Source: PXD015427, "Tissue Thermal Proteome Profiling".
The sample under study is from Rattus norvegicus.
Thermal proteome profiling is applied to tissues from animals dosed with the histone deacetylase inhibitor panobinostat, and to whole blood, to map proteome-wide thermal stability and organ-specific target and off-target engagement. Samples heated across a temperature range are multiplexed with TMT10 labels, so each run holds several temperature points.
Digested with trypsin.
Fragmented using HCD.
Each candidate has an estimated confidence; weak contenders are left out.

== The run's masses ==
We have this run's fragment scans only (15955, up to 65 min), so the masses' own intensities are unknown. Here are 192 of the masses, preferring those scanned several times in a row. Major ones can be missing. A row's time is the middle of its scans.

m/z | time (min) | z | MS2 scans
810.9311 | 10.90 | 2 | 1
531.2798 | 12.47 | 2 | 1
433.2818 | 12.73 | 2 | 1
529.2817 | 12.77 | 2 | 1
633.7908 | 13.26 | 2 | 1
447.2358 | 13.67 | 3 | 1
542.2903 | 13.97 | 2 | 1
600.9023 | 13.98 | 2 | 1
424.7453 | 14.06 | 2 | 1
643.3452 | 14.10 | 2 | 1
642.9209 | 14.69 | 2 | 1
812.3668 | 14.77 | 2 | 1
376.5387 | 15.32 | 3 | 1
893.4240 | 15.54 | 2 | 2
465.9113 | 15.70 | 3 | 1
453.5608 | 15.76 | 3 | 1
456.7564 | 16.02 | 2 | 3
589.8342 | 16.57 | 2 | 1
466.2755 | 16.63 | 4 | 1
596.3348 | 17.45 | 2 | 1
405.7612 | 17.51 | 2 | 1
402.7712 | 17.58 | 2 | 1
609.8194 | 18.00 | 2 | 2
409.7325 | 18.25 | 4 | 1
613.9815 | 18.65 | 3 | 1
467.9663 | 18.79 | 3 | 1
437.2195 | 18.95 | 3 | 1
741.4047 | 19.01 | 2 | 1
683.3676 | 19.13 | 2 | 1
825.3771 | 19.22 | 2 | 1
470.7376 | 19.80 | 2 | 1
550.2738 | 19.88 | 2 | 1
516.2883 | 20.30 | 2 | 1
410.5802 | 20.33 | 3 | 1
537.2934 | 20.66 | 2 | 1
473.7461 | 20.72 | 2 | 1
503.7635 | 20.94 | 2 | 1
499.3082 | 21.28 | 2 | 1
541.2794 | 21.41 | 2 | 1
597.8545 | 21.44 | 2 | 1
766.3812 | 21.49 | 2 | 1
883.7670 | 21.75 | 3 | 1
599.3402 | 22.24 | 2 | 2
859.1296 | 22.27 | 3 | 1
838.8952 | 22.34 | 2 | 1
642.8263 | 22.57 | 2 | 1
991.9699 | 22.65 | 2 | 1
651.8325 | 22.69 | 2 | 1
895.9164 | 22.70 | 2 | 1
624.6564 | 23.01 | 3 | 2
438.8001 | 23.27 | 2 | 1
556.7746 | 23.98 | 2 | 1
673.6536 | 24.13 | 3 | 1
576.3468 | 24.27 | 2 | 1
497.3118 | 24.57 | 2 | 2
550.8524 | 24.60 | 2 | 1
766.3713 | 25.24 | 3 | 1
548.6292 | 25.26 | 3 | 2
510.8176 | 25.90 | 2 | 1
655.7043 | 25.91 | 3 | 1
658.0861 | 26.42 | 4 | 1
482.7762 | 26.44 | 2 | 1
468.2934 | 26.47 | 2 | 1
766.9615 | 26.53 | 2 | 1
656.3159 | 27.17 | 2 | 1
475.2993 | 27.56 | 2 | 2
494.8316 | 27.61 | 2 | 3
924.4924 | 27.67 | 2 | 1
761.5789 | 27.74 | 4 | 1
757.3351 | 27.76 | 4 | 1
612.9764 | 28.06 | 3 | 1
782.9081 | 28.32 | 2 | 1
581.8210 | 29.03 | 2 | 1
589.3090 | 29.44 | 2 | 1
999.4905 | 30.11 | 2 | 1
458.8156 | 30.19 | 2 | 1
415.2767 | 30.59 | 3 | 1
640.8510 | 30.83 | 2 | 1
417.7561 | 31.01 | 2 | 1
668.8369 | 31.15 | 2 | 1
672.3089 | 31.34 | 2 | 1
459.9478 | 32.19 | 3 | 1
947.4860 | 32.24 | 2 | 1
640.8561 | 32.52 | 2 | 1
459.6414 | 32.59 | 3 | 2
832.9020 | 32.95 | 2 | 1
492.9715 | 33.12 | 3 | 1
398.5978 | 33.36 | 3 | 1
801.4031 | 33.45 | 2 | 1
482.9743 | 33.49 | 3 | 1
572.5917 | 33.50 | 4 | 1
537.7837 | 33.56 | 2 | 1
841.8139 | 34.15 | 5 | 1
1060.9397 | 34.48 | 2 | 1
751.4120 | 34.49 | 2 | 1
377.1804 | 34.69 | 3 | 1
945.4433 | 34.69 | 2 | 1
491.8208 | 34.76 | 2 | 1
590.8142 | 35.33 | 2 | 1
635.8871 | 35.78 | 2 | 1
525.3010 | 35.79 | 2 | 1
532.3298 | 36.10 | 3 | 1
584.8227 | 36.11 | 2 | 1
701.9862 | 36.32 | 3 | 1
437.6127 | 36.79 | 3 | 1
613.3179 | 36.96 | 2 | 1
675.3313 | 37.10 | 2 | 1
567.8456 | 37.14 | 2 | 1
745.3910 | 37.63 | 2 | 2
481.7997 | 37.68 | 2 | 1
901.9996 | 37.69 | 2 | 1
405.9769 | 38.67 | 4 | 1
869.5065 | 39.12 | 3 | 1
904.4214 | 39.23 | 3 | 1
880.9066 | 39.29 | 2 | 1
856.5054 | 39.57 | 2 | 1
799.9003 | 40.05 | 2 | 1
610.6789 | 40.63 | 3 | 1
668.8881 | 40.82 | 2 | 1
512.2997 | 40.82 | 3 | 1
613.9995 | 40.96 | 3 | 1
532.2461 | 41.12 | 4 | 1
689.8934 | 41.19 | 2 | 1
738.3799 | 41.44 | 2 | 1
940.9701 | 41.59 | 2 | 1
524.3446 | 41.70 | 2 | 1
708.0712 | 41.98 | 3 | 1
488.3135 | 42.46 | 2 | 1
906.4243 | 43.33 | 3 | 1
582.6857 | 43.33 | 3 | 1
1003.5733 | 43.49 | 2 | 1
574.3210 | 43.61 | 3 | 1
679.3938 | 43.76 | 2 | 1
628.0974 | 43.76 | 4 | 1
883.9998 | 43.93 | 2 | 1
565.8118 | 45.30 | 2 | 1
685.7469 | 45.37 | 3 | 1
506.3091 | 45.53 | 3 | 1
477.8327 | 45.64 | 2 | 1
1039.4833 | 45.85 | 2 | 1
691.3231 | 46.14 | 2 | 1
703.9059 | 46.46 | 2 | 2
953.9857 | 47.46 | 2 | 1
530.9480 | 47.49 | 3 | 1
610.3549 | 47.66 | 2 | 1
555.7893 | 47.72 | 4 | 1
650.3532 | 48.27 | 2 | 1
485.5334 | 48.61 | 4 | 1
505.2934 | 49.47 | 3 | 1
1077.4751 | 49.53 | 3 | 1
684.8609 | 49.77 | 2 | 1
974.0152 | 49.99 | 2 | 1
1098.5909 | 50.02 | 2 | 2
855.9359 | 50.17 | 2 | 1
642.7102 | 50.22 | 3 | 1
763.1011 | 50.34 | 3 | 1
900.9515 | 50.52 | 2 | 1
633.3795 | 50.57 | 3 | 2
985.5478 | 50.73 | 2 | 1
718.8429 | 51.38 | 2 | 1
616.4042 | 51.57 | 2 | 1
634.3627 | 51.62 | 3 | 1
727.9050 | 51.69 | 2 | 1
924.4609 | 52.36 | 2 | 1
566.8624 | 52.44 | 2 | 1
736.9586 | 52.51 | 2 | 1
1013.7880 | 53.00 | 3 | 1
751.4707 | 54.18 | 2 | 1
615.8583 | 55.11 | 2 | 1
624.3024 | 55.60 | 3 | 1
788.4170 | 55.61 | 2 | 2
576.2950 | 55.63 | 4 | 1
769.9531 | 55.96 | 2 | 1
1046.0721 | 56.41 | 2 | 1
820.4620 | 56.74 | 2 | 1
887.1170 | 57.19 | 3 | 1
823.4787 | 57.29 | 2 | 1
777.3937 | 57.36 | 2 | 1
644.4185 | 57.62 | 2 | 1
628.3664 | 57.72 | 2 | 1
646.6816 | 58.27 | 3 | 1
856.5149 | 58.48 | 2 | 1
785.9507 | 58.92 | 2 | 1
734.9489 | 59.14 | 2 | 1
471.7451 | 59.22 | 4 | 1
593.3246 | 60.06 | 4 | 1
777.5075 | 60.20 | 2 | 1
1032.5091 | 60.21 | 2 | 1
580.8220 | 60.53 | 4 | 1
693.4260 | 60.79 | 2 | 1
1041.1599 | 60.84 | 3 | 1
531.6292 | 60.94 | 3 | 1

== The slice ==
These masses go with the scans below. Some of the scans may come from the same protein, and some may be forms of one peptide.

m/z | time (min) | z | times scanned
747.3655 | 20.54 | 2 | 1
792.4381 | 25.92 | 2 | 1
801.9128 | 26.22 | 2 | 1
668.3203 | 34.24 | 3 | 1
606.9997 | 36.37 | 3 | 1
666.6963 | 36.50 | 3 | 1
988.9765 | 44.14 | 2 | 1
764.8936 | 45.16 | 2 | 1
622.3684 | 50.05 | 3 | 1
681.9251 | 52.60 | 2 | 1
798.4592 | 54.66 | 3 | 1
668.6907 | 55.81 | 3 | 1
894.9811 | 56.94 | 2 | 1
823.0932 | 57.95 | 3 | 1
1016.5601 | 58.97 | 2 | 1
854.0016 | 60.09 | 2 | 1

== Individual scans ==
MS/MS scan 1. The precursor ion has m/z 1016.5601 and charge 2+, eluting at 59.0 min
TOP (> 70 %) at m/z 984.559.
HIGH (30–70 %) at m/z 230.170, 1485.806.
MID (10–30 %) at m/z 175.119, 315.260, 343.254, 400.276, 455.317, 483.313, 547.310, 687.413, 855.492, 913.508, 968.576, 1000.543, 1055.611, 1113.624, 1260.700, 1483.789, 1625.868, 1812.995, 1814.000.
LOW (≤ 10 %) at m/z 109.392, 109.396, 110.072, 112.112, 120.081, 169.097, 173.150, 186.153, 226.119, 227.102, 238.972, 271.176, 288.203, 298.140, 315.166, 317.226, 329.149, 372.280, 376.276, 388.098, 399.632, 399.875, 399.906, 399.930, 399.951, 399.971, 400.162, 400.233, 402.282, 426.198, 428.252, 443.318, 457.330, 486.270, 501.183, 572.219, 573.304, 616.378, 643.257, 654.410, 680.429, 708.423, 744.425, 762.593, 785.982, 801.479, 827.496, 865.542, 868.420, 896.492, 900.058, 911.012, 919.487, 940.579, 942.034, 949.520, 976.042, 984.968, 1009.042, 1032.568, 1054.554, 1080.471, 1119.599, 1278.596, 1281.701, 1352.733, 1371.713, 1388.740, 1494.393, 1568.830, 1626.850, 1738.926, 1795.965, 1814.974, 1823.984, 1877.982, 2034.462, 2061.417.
Sequence: (+229.16)-LGM(+15.99)PQFLSPEAQSLLR
Conf.: very high
Not ruled out: none close
Protein: Ribosomal protein S6 kinase (Rps6ka3, A0A8I6AR08)
Matched peaks: {"984.559": "precursor-64^2+", "230.170": "intact tag", "1485.806": "y13", "400.276": "b2", "483.313": "b3-64", "343.254": "b1", "315.260": "a1", "687.413": "y6", "175.119": "y1", "1625.868": "y15-64", "1000.543": "y9", "913.508": "y8", "968.576": "b7-64", "1113.624": "y10", "1260.700": "y11", "855.492": "b6-64", "1055.611": "b8-64", "547.310": "b3", "708.423": "b5-64", "1032.568": "b7", "1119.599": "b8", "1388.740": "y12", "486.270": "internal-PQFL", "616.378": "y5", "298.140": "internal-PEA", "120.081": "Imm-F", "919.487": "b6", "1281.701": "b10-64", "288.203": "y2", "426.198": "internal-PEAQ", "896.492": "y8-17", "271.176": "y2-17", "372.280": "a2", "573.304": "internal-PQFLS", "1352.733": "b11-64", "1371.713": "y12-17"}

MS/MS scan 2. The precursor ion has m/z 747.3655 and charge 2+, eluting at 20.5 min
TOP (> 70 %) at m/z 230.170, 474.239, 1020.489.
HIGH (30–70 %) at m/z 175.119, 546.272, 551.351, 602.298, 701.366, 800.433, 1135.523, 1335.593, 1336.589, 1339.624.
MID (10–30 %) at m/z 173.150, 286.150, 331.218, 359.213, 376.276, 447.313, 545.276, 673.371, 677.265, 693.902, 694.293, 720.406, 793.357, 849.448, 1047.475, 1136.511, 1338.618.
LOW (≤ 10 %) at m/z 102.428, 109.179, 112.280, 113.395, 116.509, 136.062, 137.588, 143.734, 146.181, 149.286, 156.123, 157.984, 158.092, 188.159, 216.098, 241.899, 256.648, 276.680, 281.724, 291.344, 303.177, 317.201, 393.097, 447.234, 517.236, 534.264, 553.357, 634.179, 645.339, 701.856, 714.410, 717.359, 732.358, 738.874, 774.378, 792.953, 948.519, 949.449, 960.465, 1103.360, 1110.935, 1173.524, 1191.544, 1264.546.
Sequence: (+229.16)-EDAGVVC(+57.02)SGSQR
Conf.: very high
Not ruled out: none close
Protein: CD6deltaD3 (Q2VW85)
Matched peaks: {"230.170": "intact tag", "1020.489": "y10", "474.239": "b2", "701.366": "b5", "175.119": "y1", "800.433": "b6", "602.298": "b4", "1135.523": "y11", "359.213": "b1", "673.371": "a5", "545.276": "b3", "793.357": "y7", "694.293": "y6", "331.218": "a1", "677.265": "y6-17", "286.150": "y2-17", "949.449": "y9", "1191.544": "b10", "960.465": "b7", "517.236": "y5-17", "158.092": "y1-17", "447.234": "y4", "303.177": "y2", "216.098": "internal-SQ", "534.264": "y5"}

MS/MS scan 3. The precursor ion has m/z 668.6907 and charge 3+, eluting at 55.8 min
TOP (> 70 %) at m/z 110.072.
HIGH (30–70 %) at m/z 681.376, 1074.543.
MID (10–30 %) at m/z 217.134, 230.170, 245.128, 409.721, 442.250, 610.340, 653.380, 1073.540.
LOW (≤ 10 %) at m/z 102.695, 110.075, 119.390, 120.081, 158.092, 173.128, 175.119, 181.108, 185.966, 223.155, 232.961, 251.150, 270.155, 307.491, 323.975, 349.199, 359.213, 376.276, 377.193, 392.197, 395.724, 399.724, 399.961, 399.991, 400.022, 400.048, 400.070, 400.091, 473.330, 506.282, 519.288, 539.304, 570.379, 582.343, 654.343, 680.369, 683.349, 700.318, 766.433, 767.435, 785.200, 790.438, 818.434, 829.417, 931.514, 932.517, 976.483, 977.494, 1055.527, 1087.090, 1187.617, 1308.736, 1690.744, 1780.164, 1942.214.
Sequence: (+229.16)-PDPAAHLPFFYGSISR
Conf.: very high
Not ruled out: none close
Protein: Tyrosine-protein kinase (Zap70, A0A0R4J8U1)
Matched peaks: {"110.072": "Imm-H", "681.376": "b5", "442.250": "b2", "1073.540": "y9", "230.170": "intact tag", "217.134": "internal-PF-28", "245.128": "internal-PF", "409.721": "b6^2+", "610.340": "b4", "653.380": "a5", "818.434": "b6", "120.081": "Imm-F", "829.417": "y7", "175.119": "y1", "519.288": "y5", "976.483": "y8", "790.438": "a6", "392.197": "internal-PFF", "223.155": "internal-HL-28", "582.343": "a4", "377.193": "internal-PAAH", "539.304": "b3", "158.092": "y1-17", "251.150": "internal-HL", "932.517": "b7 13C", "1055.527": "y9-18", "931.514": "b7"}

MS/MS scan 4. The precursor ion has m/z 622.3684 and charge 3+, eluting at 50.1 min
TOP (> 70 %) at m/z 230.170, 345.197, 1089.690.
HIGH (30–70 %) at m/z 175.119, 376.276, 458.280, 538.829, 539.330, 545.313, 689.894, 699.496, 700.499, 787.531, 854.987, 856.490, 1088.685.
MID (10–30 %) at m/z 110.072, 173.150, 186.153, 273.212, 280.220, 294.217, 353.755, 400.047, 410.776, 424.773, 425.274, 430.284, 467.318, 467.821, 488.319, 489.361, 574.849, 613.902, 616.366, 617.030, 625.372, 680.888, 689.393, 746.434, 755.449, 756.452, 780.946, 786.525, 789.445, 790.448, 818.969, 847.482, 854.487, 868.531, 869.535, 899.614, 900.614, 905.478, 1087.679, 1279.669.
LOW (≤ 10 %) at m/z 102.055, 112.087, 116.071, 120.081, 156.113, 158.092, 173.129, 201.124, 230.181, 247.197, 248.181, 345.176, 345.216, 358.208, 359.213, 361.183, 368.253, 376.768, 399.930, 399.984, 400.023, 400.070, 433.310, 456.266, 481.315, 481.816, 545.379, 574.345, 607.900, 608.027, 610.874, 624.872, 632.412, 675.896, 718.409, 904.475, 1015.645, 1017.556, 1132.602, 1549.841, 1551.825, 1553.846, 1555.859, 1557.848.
Sequence: (+229.16)-K(+229.16)FNLDATELSIR
Conf.: very high
Not ruled out: none close
Protein: Syntaxin-6 (Stx6, Q63635)
Matched peaks: {"230.170": "intact tag", "175.119": "y1", "538.829": "b5^2+", "689.393": "b8^2+", "789.445": "y7", "424.773": "b3^2+", "294.217": "b1^2+", "488.319": "y4", "616.366": "precursor-18^3+", "624.872": "b7^2+", "574.345": "b6^2+", "158.092": "y1-17", "718.409": "y6", "904.475": "y8", "120.081": "Imm-F", "112.087": "Imm-R-17", "1017.556": "y9", "102.055": "Imm-E", "481.315": "b4^2+", "358.208": "y3-17"}
Likely interfering peptide: (+229.16)-DISPLLK(+229.16) (2+), giving y1 376.276, b2 458.280, y2 489.361, b3 545.313, y4 699.496, b5 755.449, y5 786.525, b6 868.531, y6 899.614

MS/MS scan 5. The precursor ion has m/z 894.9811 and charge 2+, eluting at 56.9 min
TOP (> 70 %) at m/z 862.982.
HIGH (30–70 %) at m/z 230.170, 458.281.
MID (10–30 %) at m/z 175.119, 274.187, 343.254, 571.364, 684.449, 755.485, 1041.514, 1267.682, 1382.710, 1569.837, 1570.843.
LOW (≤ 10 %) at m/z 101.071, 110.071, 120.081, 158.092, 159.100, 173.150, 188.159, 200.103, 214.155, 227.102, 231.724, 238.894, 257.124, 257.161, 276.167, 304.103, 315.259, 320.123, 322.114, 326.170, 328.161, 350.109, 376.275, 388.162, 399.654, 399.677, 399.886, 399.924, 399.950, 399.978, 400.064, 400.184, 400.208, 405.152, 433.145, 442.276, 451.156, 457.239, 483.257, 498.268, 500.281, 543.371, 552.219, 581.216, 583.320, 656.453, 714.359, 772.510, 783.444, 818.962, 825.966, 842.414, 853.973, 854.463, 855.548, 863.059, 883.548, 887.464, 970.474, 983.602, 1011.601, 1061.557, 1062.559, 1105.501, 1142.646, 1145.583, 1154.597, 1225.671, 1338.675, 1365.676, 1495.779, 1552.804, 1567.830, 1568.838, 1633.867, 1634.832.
Sequence: (+229.16)-LDLIAQQMM(+15.99)PEVR
Conf.: high
Not ruled out: none close
Protein: V-type proton ATPase subunit E 1 (Atp6v1e1, Q6PCU2)
Matched peaks: {"862.982": "precursor-64^2+", "458.281": "b2", "230.170": "intact tag", "274.187": "y2", "684.449": "b4", "175.119": "y1", "1041.514": "y9-64", "571.364": "b3", "1267.682": "y11-64", "755.485": "b5", "343.254": "b1", "1382.710": "y12-64", "1154.597": "y10-64", "1011.601": "b7", "883.548": "b6", "315.259": "a1", "1142.646": "b8", "500.281": "y4", "483.257": "y4-17", "970.474": "y8-64", "257.161": "y2-17", "842.414": "y7-64", "328.161": "internal-AQQ", "158.092": "y1-17", "583.320": "y5-64", "656.453": "a4", "543.371": "a3", "855.548": "a6", "714.359": "y6-64", "101.071": "Imm-Q", "326.170": "internal-PEV", "388.162": "internal-QQM", "983.602": "a7"}

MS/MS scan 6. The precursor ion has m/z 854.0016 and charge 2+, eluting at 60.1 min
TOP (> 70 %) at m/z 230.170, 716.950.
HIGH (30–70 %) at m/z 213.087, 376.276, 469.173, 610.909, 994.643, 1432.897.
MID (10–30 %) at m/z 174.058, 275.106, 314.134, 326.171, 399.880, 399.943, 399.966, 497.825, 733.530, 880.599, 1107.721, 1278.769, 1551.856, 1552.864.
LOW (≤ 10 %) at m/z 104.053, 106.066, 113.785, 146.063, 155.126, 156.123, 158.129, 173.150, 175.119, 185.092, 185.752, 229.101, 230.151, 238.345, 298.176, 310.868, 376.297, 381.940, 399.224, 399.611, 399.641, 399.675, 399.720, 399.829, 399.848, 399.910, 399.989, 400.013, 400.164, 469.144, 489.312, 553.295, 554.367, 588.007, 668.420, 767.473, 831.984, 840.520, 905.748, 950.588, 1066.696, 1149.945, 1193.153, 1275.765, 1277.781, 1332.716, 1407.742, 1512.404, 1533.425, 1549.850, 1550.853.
Sequence: (+42.01)-MTPDLLNFK(+229.16)K(+229.16)
Conf.: very high
Not ruled out: none close
Protein: Myosin phosphatase Rho-interacting protein (Mprip, Q9ERE6)
Matched peaks: {"230.170": "intact tag", "716.950": "y8^2+", "994.643": "y4", "610.909": "y6^2+", "213.087": "internal-PD", "376.276": "y1", "1432.897": "y8", "469.173": "b4-18", "275.106": "b2", "174.058": "b1", "1107.721": "y5", "314.134": "internal-TPD", "326.171": "internal-PDL", "733.530": "y2", "880.599": "y3", "554.367": "y5^2+", "767.473": "y9^2+", "146.063": "a1", "104.053": "Imm-M", "185.092": "internal-PD-28", "668.420": "y7^2+", "553.295": "internal-PDLLN"}

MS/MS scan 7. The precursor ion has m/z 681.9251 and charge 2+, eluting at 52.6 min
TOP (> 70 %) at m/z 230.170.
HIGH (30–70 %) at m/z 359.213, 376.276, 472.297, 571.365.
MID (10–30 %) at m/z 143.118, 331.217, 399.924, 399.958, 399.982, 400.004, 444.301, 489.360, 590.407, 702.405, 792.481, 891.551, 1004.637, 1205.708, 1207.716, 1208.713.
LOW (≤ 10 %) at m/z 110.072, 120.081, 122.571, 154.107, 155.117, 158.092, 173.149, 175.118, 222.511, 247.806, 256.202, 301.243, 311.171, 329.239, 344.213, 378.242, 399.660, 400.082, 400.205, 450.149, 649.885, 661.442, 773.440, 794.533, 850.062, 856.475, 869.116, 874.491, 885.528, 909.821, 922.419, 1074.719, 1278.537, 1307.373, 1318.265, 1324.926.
Sequence: (+229.16)-ELVMATLK(+229.16)
Conf.: very high
Not ruled out: none close
Protein: Ubiquinol-cytochrome-c reductase complex assembly factor 3 (Uqcc3, P0CD94)
Matched peaks: {"230.170": "intact tag", "472.297": "b2", "359.213": "b1", "571.365": "b3", "376.276": "y1", "702.405": "b4", "792.481": "y5", "489.360": "y2", "891.551": "y6", "444.301": "a2", "331.217": "a1", "590.407": "y3", "1004.637": "y7", "856.475": "b6-18", "661.442": "y4", "773.440": "b5", "874.491": "b6"}

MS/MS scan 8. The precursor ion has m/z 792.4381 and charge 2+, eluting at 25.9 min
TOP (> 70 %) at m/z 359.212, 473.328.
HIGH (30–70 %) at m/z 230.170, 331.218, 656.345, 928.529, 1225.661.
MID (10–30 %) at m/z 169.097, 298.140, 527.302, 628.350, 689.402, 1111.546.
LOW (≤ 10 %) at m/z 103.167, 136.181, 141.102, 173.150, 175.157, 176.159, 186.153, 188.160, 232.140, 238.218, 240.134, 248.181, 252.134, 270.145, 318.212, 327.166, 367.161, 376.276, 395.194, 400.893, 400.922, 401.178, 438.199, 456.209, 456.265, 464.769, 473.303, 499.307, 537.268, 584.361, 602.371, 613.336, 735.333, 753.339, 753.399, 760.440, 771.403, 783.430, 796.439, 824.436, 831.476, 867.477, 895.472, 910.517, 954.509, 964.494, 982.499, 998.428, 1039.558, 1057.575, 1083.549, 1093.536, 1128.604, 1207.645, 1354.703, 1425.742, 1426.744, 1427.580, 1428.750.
Sequence: (+229.16)-EPAEPAASEPK(+229.16)
Conf.: very high
Not ruled out: none close
Protein: PDZ and LIM domain protein 4 (Pdlim4, P36202)
Matched peaks: {"473.328": "y2", "359.212": "b1", "230.170": "intact tag", "928.529": "y7", "656.345": "b4", "331.218": "a1", "1225.661": "y10", "689.402": "y4", "628.350": "a4", "298.140": "internal-PAE", "1111.546": "b9", "527.302": "b3", "169.097": "internal-PA", "376.276": "y1", "760.440": "y5", "602.371": "y3", "824.436": "b6", "895.472": "b7", "982.499": "b8", "831.476": "y6", "456.265": "b2", "1057.575": "y8", "783.430": "precursor-18^2+", "499.307": "a3", "584.361": "y3-18", "240.134": "internal-PAA", "910.517": "y7-18", "464.769": "y7^2+", "1083.549": "a9", "141.102": "internal-PA-28", "1128.604": "y9", "456.209": "internal-PAASE", "1039.558": "y8-18", "1207.645": "y10-18", "1093.536": "b9-18", "613.336": "y10^2+", "537.268": "internal-PAEPAA", "964.494": "b8-18", "753.399": "b5", "867.477": "a7", "796.439": "a6", "395.194": "internal-PAEP", "327.166": "internal-PAAS", "954.509": "a8"}

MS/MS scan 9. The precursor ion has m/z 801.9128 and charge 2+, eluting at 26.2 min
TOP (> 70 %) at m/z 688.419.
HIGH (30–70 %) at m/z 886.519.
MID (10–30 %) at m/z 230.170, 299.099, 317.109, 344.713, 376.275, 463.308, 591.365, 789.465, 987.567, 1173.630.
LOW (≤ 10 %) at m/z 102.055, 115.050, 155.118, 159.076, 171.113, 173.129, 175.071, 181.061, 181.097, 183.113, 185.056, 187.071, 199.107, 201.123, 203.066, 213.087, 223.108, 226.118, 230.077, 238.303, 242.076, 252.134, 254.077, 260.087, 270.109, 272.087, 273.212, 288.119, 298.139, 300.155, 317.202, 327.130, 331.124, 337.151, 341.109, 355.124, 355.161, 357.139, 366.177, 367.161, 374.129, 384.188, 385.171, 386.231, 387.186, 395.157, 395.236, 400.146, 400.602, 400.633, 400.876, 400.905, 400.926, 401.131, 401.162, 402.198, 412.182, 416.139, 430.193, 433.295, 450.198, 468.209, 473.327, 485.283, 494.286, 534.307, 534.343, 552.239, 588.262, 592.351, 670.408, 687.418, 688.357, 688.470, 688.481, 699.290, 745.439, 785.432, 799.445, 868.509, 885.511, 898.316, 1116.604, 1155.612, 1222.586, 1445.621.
Sequence: GGDSIGETPTPGASK(+229.16)
Conf.: very high
Not ruled out: none close
Protein: Splicing factor 3B subunit 1 (Sf3b1, G3V7T6)
Matched peaks: {"688.419": "y5", "886.519": "y7", "230.170": "intact tag", "463.308": "y2", "299.099": "b4-18", "376.275": "y1", "987.567": "y8", "317.109": "b4", "1173.630": "y10", "591.365": "y4", "789.465": "y6", "402.198": "a5", "534.343": "y3", "230.077": "b3", "199.107": "internal-TP", "173.129": "internal-SI-28", "171.113": "internal-IG", "868.509": "y7-18", "187.071": "internal-GE", "288.119": "internal-GET", "115.050": "b2", "412.182": "b5-18", "385.171": "internal-GETP", "270.109": "internal-GET-18", "201.123": "internal-SI", "183.113": "internal-SI-18", "260.087": "internal-GDS", "203.066": "internal-DS", "670.408": "y5-18", "1116.604": "y9", "181.097": "internal-TP-18", "159.076": "internal-AS", "185.056": "internal-DS-18", "699.290": "b8-18", "1155.612": "y10-18", "494.286": "y8^2+", "226.118": "internal-PGA", "300.155": "internal-IGE", "175.071": "internal-DS-28", "485.283": "y8-18^2+", "387.186": "internal-SIGE", "430.193": "b5", "242.076": "internal-GDS-18", "102.055": "Imm-E"}

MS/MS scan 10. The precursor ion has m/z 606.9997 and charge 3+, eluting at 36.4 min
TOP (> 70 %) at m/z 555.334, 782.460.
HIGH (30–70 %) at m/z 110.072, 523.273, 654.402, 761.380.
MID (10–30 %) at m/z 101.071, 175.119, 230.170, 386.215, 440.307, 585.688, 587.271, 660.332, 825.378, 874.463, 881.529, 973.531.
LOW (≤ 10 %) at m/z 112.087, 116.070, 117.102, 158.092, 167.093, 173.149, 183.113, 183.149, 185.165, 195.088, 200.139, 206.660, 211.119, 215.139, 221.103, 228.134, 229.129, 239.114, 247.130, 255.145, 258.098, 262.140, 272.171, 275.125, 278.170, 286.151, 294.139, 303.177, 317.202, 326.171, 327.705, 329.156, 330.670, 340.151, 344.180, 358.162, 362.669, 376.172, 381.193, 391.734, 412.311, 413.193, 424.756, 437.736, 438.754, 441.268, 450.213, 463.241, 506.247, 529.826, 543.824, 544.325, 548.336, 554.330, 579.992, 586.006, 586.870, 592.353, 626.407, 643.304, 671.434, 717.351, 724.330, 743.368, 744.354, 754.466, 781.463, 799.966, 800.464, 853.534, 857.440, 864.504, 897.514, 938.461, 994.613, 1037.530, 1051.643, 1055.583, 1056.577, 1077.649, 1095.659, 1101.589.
Sequence: (+229.16)-PIDVQVITHHM(+15.99)QR
Conf.: moderate
Not ruled out: (+229.16)-PVEVQVITHHM(+15.99)QR, very low
More than one sequence is compatible with the scan.
Protein: Actin-related protein 3 (Actr3, Q4V7C7), if the peptide is right
Matched peaks (top candidate): {"555.334": "b3", "782.460": "b5", "110.072": "Imm-H", "654.402": "b4", "761.380": "y6-64", "523.273": "y4-64", "881.529": "b6", "660.332": "y5-64", "874.463": "y7-64", "230.170": "intact tag", "101.071": "Imm-Q", "587.271": "y4", "175.119": "y1", "386.215": "y3-64", "825.378": "y6", "973.531": "y8-64", "440.307": "b2", "330.670": "y5-64^2+", "362.669": "y5^2+", "286.151": "y2-17", "754.466": "a5", "724.330": "y5", "994.613": "b7", "303.177": "y2", "239.114": "internal-TH", "262.140": "y4-64^2+", "228.134": "internal-VQ", "938.461": "y7", "853.534": "a6", "450.213": "y3", "1095.659": "b8", "221.103": "internal-TH-18", "413.193": "y6^2+", "275.125": "internal-HH", "1077.649": "b8-18", "376.172": "internal-THH", "381.193": "y6-64^2+", "412.311": "a2", "247.130": "internal-HH-28", "1101.589": "y9-64", "215.139": "internal-IT", "626.407": "a4", "158.092": "y1-17", "294.139": "y4^2+", "1037.530": "y8", "112.087": "Imm-R-17", "211.119": "internal-TH-28", "200.139": "internal-VQ-28", "864.504": "b6-17", "358.162": "internal-THH-18"}

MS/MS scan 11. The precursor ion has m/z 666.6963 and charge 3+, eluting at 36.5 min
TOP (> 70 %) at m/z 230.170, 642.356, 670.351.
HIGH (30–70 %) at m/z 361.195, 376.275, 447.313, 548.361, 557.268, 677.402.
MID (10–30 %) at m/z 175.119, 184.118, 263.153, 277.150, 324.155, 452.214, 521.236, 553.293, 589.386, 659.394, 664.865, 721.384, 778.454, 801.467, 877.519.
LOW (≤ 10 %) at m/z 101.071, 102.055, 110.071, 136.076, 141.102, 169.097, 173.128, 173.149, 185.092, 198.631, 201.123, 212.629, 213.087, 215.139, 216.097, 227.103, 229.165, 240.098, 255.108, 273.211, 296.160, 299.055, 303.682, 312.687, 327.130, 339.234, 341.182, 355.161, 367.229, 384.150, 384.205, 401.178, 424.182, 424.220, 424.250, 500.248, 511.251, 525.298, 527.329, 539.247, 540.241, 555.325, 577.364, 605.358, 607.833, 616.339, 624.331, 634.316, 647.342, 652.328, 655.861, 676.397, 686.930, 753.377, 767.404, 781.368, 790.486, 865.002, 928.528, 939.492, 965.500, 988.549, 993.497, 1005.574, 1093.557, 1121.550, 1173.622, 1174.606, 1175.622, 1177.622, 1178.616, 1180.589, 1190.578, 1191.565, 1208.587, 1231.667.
Sequence: DREVGIPPEQSLETAK(+229.16)
Conf.: very high
Not ruled out: none close
Protein: Actin-related protein 3 (Actr3, Q4V7C7)
Matched peaks: {"670.351": "b6", "230.170": "intact tag", "642.356": "a6", "376.275": "y1", "548.361": "y3", "677.402": "y4", "447.313": "y2", "557.268": "b5", "664.865": "y10^2+", "452.214": "internal-PPEQ", "324.155": "internal-PPE", "659.394": "y4-18", "877.519": "y6", "102.055": "Imm-E", "790.486": "y5", "1190.578": "b11-18", "539.247": "internal-PPEQS", "993.497": "b9", "173.128": "internal-SL-28", "355.161": "internal-PEQ", "227.103": "internal-PE", "988.549": "y7-17", "965.500": "a9", "424.220": "b8-17^2+", "652.328": "b12-18^2+", "201.123": "internal-SL", "1121.550": "b10", "1208.587": "b11", "540.241": "b5-17", "384.205": "b7^2+", "616.339": "y9^2+", "1005.574": "y7", "255.108": "b2-17", "1180.589": "a11", "767.404": "b7", "384.150": "b3-17", "1231.667": "y9", "1191.565": "b11-17", "101.071": "Imm-Q", "401.178": "b3", "216.097": "internal-QS", "1093.557": "a10", "500.248": "b4", "655.861": "y10-18^2+"}

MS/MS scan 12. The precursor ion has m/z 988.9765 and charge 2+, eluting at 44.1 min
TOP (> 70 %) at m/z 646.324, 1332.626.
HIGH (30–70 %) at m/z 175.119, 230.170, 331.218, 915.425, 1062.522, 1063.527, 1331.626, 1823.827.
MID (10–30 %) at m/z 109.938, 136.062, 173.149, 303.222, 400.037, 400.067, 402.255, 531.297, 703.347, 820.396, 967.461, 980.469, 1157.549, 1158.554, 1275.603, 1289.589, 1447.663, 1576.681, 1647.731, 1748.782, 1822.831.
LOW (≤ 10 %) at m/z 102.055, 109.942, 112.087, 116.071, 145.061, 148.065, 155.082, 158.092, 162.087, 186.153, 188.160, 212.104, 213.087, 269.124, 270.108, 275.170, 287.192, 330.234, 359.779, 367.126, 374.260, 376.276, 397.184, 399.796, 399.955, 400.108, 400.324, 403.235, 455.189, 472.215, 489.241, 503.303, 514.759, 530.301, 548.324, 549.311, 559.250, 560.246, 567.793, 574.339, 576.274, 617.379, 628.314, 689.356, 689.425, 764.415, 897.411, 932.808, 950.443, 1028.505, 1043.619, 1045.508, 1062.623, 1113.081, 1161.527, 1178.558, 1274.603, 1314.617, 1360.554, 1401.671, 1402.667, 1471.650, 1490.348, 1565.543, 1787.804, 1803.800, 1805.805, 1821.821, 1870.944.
Sequence: (+229.16)-TAEDGPDLEMLSGQER
Conf.: very high
Not ruled out: none close
Protein: Peptidyl-prolyl cis-trans isomerase FKBP8 (Fkbp8, Q3B7U9)
Matched peaks: {"646.324": "b4", "230.170": "intact tag", "1331.626": "y12", "915.425": "b7", "175.119": "y1", "331.218": "b1", "1062.522": "y9", "980.469": "precursor-17^2+", "531.297": "b3", "402.255": "b2", "1158.554": "b9 13C", "303.222": "a1", "820.396": "y7", "1157.549": "b9", "703.347": "b5", "374.260": "a2", "576.274": "y5", "689.356": "y6", "158.092": "y1-17", "213.087": "internal-PD", "112.087": "Imm-R-17", "489.241": "y4", "503.303": "a3", "270.108": "internal-DGP", "1028.505": "b8", "559.250": "y5-17", "1274.603": "y11", "897.411": "b7-18", "472.215": "y4-17", "155.082": "internal-GP", "102.055": "Imm-E", "145.061": "internal-SG", "628.314": "b4-18", "1401.671": "b11"}

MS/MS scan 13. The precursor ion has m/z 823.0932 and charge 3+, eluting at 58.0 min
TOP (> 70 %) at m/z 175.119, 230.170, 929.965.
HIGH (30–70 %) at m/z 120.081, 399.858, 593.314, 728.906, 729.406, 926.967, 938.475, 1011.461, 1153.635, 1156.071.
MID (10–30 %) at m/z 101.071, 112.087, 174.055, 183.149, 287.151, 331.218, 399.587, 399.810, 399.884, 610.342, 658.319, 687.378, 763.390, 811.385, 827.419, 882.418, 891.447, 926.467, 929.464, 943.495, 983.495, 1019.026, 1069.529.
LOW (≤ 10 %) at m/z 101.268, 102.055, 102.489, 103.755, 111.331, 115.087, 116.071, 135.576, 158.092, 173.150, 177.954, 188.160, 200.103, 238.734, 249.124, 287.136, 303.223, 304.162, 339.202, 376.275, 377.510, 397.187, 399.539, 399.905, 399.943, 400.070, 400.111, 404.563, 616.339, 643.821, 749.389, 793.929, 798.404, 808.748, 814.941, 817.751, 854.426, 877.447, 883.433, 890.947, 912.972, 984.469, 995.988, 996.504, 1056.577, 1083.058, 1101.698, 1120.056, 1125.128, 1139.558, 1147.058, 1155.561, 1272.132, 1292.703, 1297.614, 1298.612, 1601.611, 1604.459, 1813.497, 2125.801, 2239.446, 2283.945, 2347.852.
Sequence: (+229.16)-TFDW(+31.99)AEFRPIQQALAQER
Conf.: high
Not ruled out: none close
Protein: Myosin phosphatase Rho-interacting protein (Mprip, Q9ERE6)
Matched peaks: {"175.119": "y1", "230.170": "intact tag", "1153.635": "y10", "729.406": "y12^2+ 13C", "593.314": "b3", "728.906": "y12^2+", "1011.461": "b6", "120.081": "Imm-F", "929.464": "y15-17^2+", "331.218": "b1", "882.418": "b5", "101.071": "Imm-Q", "811.385": "b4", "926.467": "b13^2+", "687.378": "y6", "112.087": "Imm-R-17", "943.495": "y8", "158.092": "y1-17", "339.202": "internal-PIQ", "303.223": "a1", "287.136": "y2-17", "854.426": "a5", "1298.612": "b8-17 13C", "102.055": "Imm-E", "1292.703": "y11-17", "616.339": "y5", "890.947": "b12^2+", "1297.614": "b8-17", "304.162": "y2", "1056.577": "y9", "798.404": "y7-17"}

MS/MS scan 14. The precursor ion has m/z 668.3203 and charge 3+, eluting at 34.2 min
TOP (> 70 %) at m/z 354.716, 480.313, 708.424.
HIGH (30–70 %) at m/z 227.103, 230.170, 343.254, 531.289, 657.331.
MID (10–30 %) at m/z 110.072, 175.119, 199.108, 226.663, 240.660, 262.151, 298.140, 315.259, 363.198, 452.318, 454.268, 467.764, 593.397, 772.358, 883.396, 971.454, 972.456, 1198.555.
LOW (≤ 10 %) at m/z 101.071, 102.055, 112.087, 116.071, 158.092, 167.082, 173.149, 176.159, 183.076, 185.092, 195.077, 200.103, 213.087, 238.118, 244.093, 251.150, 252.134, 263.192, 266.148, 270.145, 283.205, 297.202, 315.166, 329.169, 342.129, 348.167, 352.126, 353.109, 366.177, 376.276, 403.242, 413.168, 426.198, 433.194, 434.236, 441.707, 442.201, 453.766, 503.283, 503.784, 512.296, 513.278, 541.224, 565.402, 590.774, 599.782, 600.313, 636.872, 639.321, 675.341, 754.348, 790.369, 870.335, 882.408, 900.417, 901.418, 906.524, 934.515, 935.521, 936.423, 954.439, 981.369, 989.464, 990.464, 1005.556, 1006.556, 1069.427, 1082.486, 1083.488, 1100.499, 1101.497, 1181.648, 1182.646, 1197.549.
Sequence: (+229.16)-IHIDPEAQDGS(+79.97)PATSR
Conf.: very high
Not ruled out: none close
Protein: PDZ and LIM domain protein 4 (Pdlim4, P36202)
Matched peaks: {"354.716": "b4^2+", "708.424": "b4", "480.313": "b2", "531.289": "y5", "657.331": "y7-98", "343.254": "b1", "227.103": "internal-PE", "230.170": "intact tag", "772.358": "y8-98", "199.108": "internal-PE-28", "298.140": "internal-PEA", "593.397": "b3", "315.259": "a1", "240.660": "b2^2+", "972.456": "y10-98 13C", "971.454": "y10-98", "110.072": "Imm-H", "467.764": "b6^2+", "175.119": "y1", "363.198": "y3", "262.151": "y2", "452.318": "a2", "901.418": "y9-98 13C", "403.242": "b5^2+", "900.417": "y9-98", "213.087": "internal-DP", "342.129": "internal-DPE", "101.071": "Imm-Q", "366.177": "internal-HID", "434.236": "y4", "185.092": "internal-DP-28", "1197.549": "y12-98", "934.515": "b6", "266.148": "y5^2+", "513.278": "y5-18", "870.335": "y8", "565.402": "a3", "329.169": "y7-98^2+", "200.103": "internal-AQ", "600.313": "y6-98", "426.198": "internal-PEAQ", "1100.499": "y11-98", "541.224": "internal-PEAQD", "503.283": "b7^2+", "297.202": "b3^2+", "252.134": "internal-PAT-18", "981.369": "y9-17", "158.092": "y1-17", "1005.556": "b7", "906.524": "a6", "270.145": "internal-PAT", "413.168": "internal-DPEA", "1069.427": "y10", "244.093": "internal-QD", "251.150": "internal-HI", "112.087": "Imm-R-17", "102.055": "Imm-E"}

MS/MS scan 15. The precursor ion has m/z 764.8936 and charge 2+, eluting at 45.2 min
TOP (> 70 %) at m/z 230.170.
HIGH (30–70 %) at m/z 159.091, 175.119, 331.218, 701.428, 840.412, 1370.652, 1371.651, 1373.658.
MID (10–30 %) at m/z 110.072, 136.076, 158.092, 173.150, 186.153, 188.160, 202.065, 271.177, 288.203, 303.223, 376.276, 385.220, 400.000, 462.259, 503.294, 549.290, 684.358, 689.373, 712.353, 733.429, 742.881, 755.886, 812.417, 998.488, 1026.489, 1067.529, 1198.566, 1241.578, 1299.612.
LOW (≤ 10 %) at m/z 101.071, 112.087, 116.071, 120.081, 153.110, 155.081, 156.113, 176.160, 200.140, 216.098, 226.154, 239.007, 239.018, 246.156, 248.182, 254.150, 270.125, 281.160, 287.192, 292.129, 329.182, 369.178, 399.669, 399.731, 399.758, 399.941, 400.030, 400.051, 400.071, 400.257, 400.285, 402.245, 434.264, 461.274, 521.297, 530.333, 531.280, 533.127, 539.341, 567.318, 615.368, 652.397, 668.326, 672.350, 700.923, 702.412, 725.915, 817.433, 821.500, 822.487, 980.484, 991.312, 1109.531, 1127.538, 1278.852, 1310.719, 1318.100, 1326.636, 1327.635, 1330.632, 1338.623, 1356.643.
Sequence: (+229.16)-TMSYQWTNLR
Conf.: very high
Not ruled out: none close
Protein: T-cell surface antigen CD2 (Cd2, P08921)
Matched peaks: {"230.170": "intact tag", "175.119": "y1", "840.412": "b5", "159.091": "Imm-W", "331.218": "b1", "549.290": "b3", "1198.566": "y9", "136.076": "Imm-Y", "712.353": "b4", "303.223": "a1", "1067.529": "y8", "158.092": "y1-17", "812.417": "a5", "1026.489": "b6", "462.259": "b2", "755.886": "precursor-18^2+", "288.203": "y2", "689.373": "y5", "684.358": "a4", "385.220": "y3-17", "271.177": "y2-17", "1241.578": "b8", "503.294": "y4", "817.433": "y6", "980.484": "y7", "112.087": "Imm-R-17", "101.071": "Imm-Q", "292.129": "internal-YQ", "434.264": "a2", "216.098": "internal-TN", "672.350": "y5-17", "1127.538": "b7", "402.245": "y3", "531.280": "b3-18", "1109.531": "b7-18", "329.182": "internal-TNL", "521.297": "a3"}

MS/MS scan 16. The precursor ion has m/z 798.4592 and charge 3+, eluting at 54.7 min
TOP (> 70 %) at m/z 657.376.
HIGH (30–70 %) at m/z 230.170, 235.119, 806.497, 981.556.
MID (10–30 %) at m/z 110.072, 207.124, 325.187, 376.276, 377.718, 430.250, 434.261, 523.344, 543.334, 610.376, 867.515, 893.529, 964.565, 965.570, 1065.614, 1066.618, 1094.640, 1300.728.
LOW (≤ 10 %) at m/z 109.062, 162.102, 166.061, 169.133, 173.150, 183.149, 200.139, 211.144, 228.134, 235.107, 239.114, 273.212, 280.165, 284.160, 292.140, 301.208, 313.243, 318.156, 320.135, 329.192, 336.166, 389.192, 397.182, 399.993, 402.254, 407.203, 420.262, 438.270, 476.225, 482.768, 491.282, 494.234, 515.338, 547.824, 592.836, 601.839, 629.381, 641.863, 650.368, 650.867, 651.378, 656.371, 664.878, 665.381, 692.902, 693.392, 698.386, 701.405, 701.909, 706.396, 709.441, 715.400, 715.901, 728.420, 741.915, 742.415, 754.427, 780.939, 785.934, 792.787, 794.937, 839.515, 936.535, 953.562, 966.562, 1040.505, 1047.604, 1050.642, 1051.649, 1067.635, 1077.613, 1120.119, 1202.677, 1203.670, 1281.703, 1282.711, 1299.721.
Sequence: (+229.16)-AEINPLNLPHTASPVSFK(+229.16)
Conf.: very high
Not ruled out: none close
Protein: Integrin alpha-2 (Itga2, A0A0G2K470)
Matched peaks: {"657.376": "b4", "235.119": "internal-PH", "806.497": "y5", "981.556": "b7", "230.170": "intact tag", "610.376": "y3", "430.250": "b2", "1094.640": "b8", "376.276": "y1", "893.529": "y6", "325.187": "internal-INP", "207.124": "internal-PH-28", "1066.618": "y8 13C", "1065.614": "y8", "543.334": "b3", "110.072": "Imm-H", "965.570": "y7 13C", "964.565": "y7", "867.515": "b6", "523.344": "y2", "1300.728": "y10 13C", "1299.721": "y10", "301.208": "b1", "183.149": "internal-PL-28", "1202.677": "y9", "629.381": "a4", "953.562": "a7", "1047.604": "y8-18", "656.371": "b10-17^2+", "336.166": "internal-PHT", "592.836": "y9-18^2+", "754.427": "b5", "239.114": "internal-HT", "318.156": "internal-PHT-18", "839.515": "a6", "1282.711": "y10-18 13C", "515.338": "a3", "709.441": "y4", "742.415": "b12-17^2+", "211.144": "internal-PL", "402.254": "a2", "706.396": "b11-18^2+", "664.878": "b10^2+", "273.212": "a1", "494.234": "internal-PHTAS", "1281.703": "y10-18", "438.270": "internal-INPL", "407.203": "internal-PHTA", "397.182": "internal-HTAS", "1077.613": "b8-17", "792.787": "precursor-17^3+", "650.368": "y10^2+", "741.915": "b12-18^2+", "601.839": "y9^2+", "228.134": "internal-IN", "698.386": "y17^3+", "284.160": "internal-SPV", "715.400": "b11^2+", "200.139": "internal-IN-28", "235.107": "internal-SF"}

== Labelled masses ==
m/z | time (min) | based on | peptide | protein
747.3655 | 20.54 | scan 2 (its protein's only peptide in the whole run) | (+229.16)-EDAGVVC(+57.02)SGSQR | CD6deltaD3 (Q2VW85) (rests on one peptide)
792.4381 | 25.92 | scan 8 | (+229.16)-EPAEPAASEPK(+229.16) | Pdlim4
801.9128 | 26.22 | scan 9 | GGDSIGETPTPGASK(+229.16) | Sf3b1
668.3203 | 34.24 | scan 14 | (+229.16)-IHIDPEAQDGS(+79.97)PATSR | Pdlim4
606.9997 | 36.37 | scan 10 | (+229.16)-PIDVQVITHHM(+15.99)QR (uncertain) | Actr3, if the peptide is right
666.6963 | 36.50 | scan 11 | DREVGIPPEQSLETAK(+229.16) | Actr3
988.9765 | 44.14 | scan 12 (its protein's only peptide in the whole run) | (+229.16)-TAEDGPDLEMLSGQER | Fkbp8 (rests on one peptide)
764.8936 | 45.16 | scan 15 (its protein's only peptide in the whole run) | (+229.16)-TMSYQWTNLR | Cd2 (rests on one peptide)
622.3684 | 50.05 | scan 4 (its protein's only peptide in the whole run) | (+229.16)-K(+229.16)FNLDATELSIR | Stx6 (rests on one peptide)
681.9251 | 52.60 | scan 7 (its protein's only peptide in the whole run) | (+229.16)-ELVMATLK(+229.16) | Uqcc3 (rests on one peptide)
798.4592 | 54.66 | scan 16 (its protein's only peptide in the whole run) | (+229.16)-AEINPLNLPHTASPVSFK(+229.16) | Itga2 (rests on one peptide)
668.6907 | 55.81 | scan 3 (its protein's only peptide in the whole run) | (+229.16)-PDPAAHLPFFYGSISR | Zap70 (rests on one peptide)
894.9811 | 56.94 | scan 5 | (+229.16)-LDLIAQQMM(+15.99)PEVR | Atp6v1e1
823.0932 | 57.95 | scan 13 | (+229.16)-TFDW(+31.99)AEFRPIQQALAQER | Mprip
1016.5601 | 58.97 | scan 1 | (+229.16)-LGM(+15.99)PQFLSPEAQSLLR | Rps6ka3
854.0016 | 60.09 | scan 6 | (+42.01)-MTPDLLNFK(+229.16)K(+229.16) | Mprip

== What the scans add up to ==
- Scans 6 and 13: 2 peptides of Myosin phosphatase Rho-interacting protein (Mprip, Q9ERE6). These scans cover residues 386-395 and 545-562 of its 1029 residues.
- Scans 8 and 14: 2 peptides of PDZ and LIM domain protein 4 (Pdlim4, P36202). These scans cover residues 101-116 and 196-206 of its 330 residues.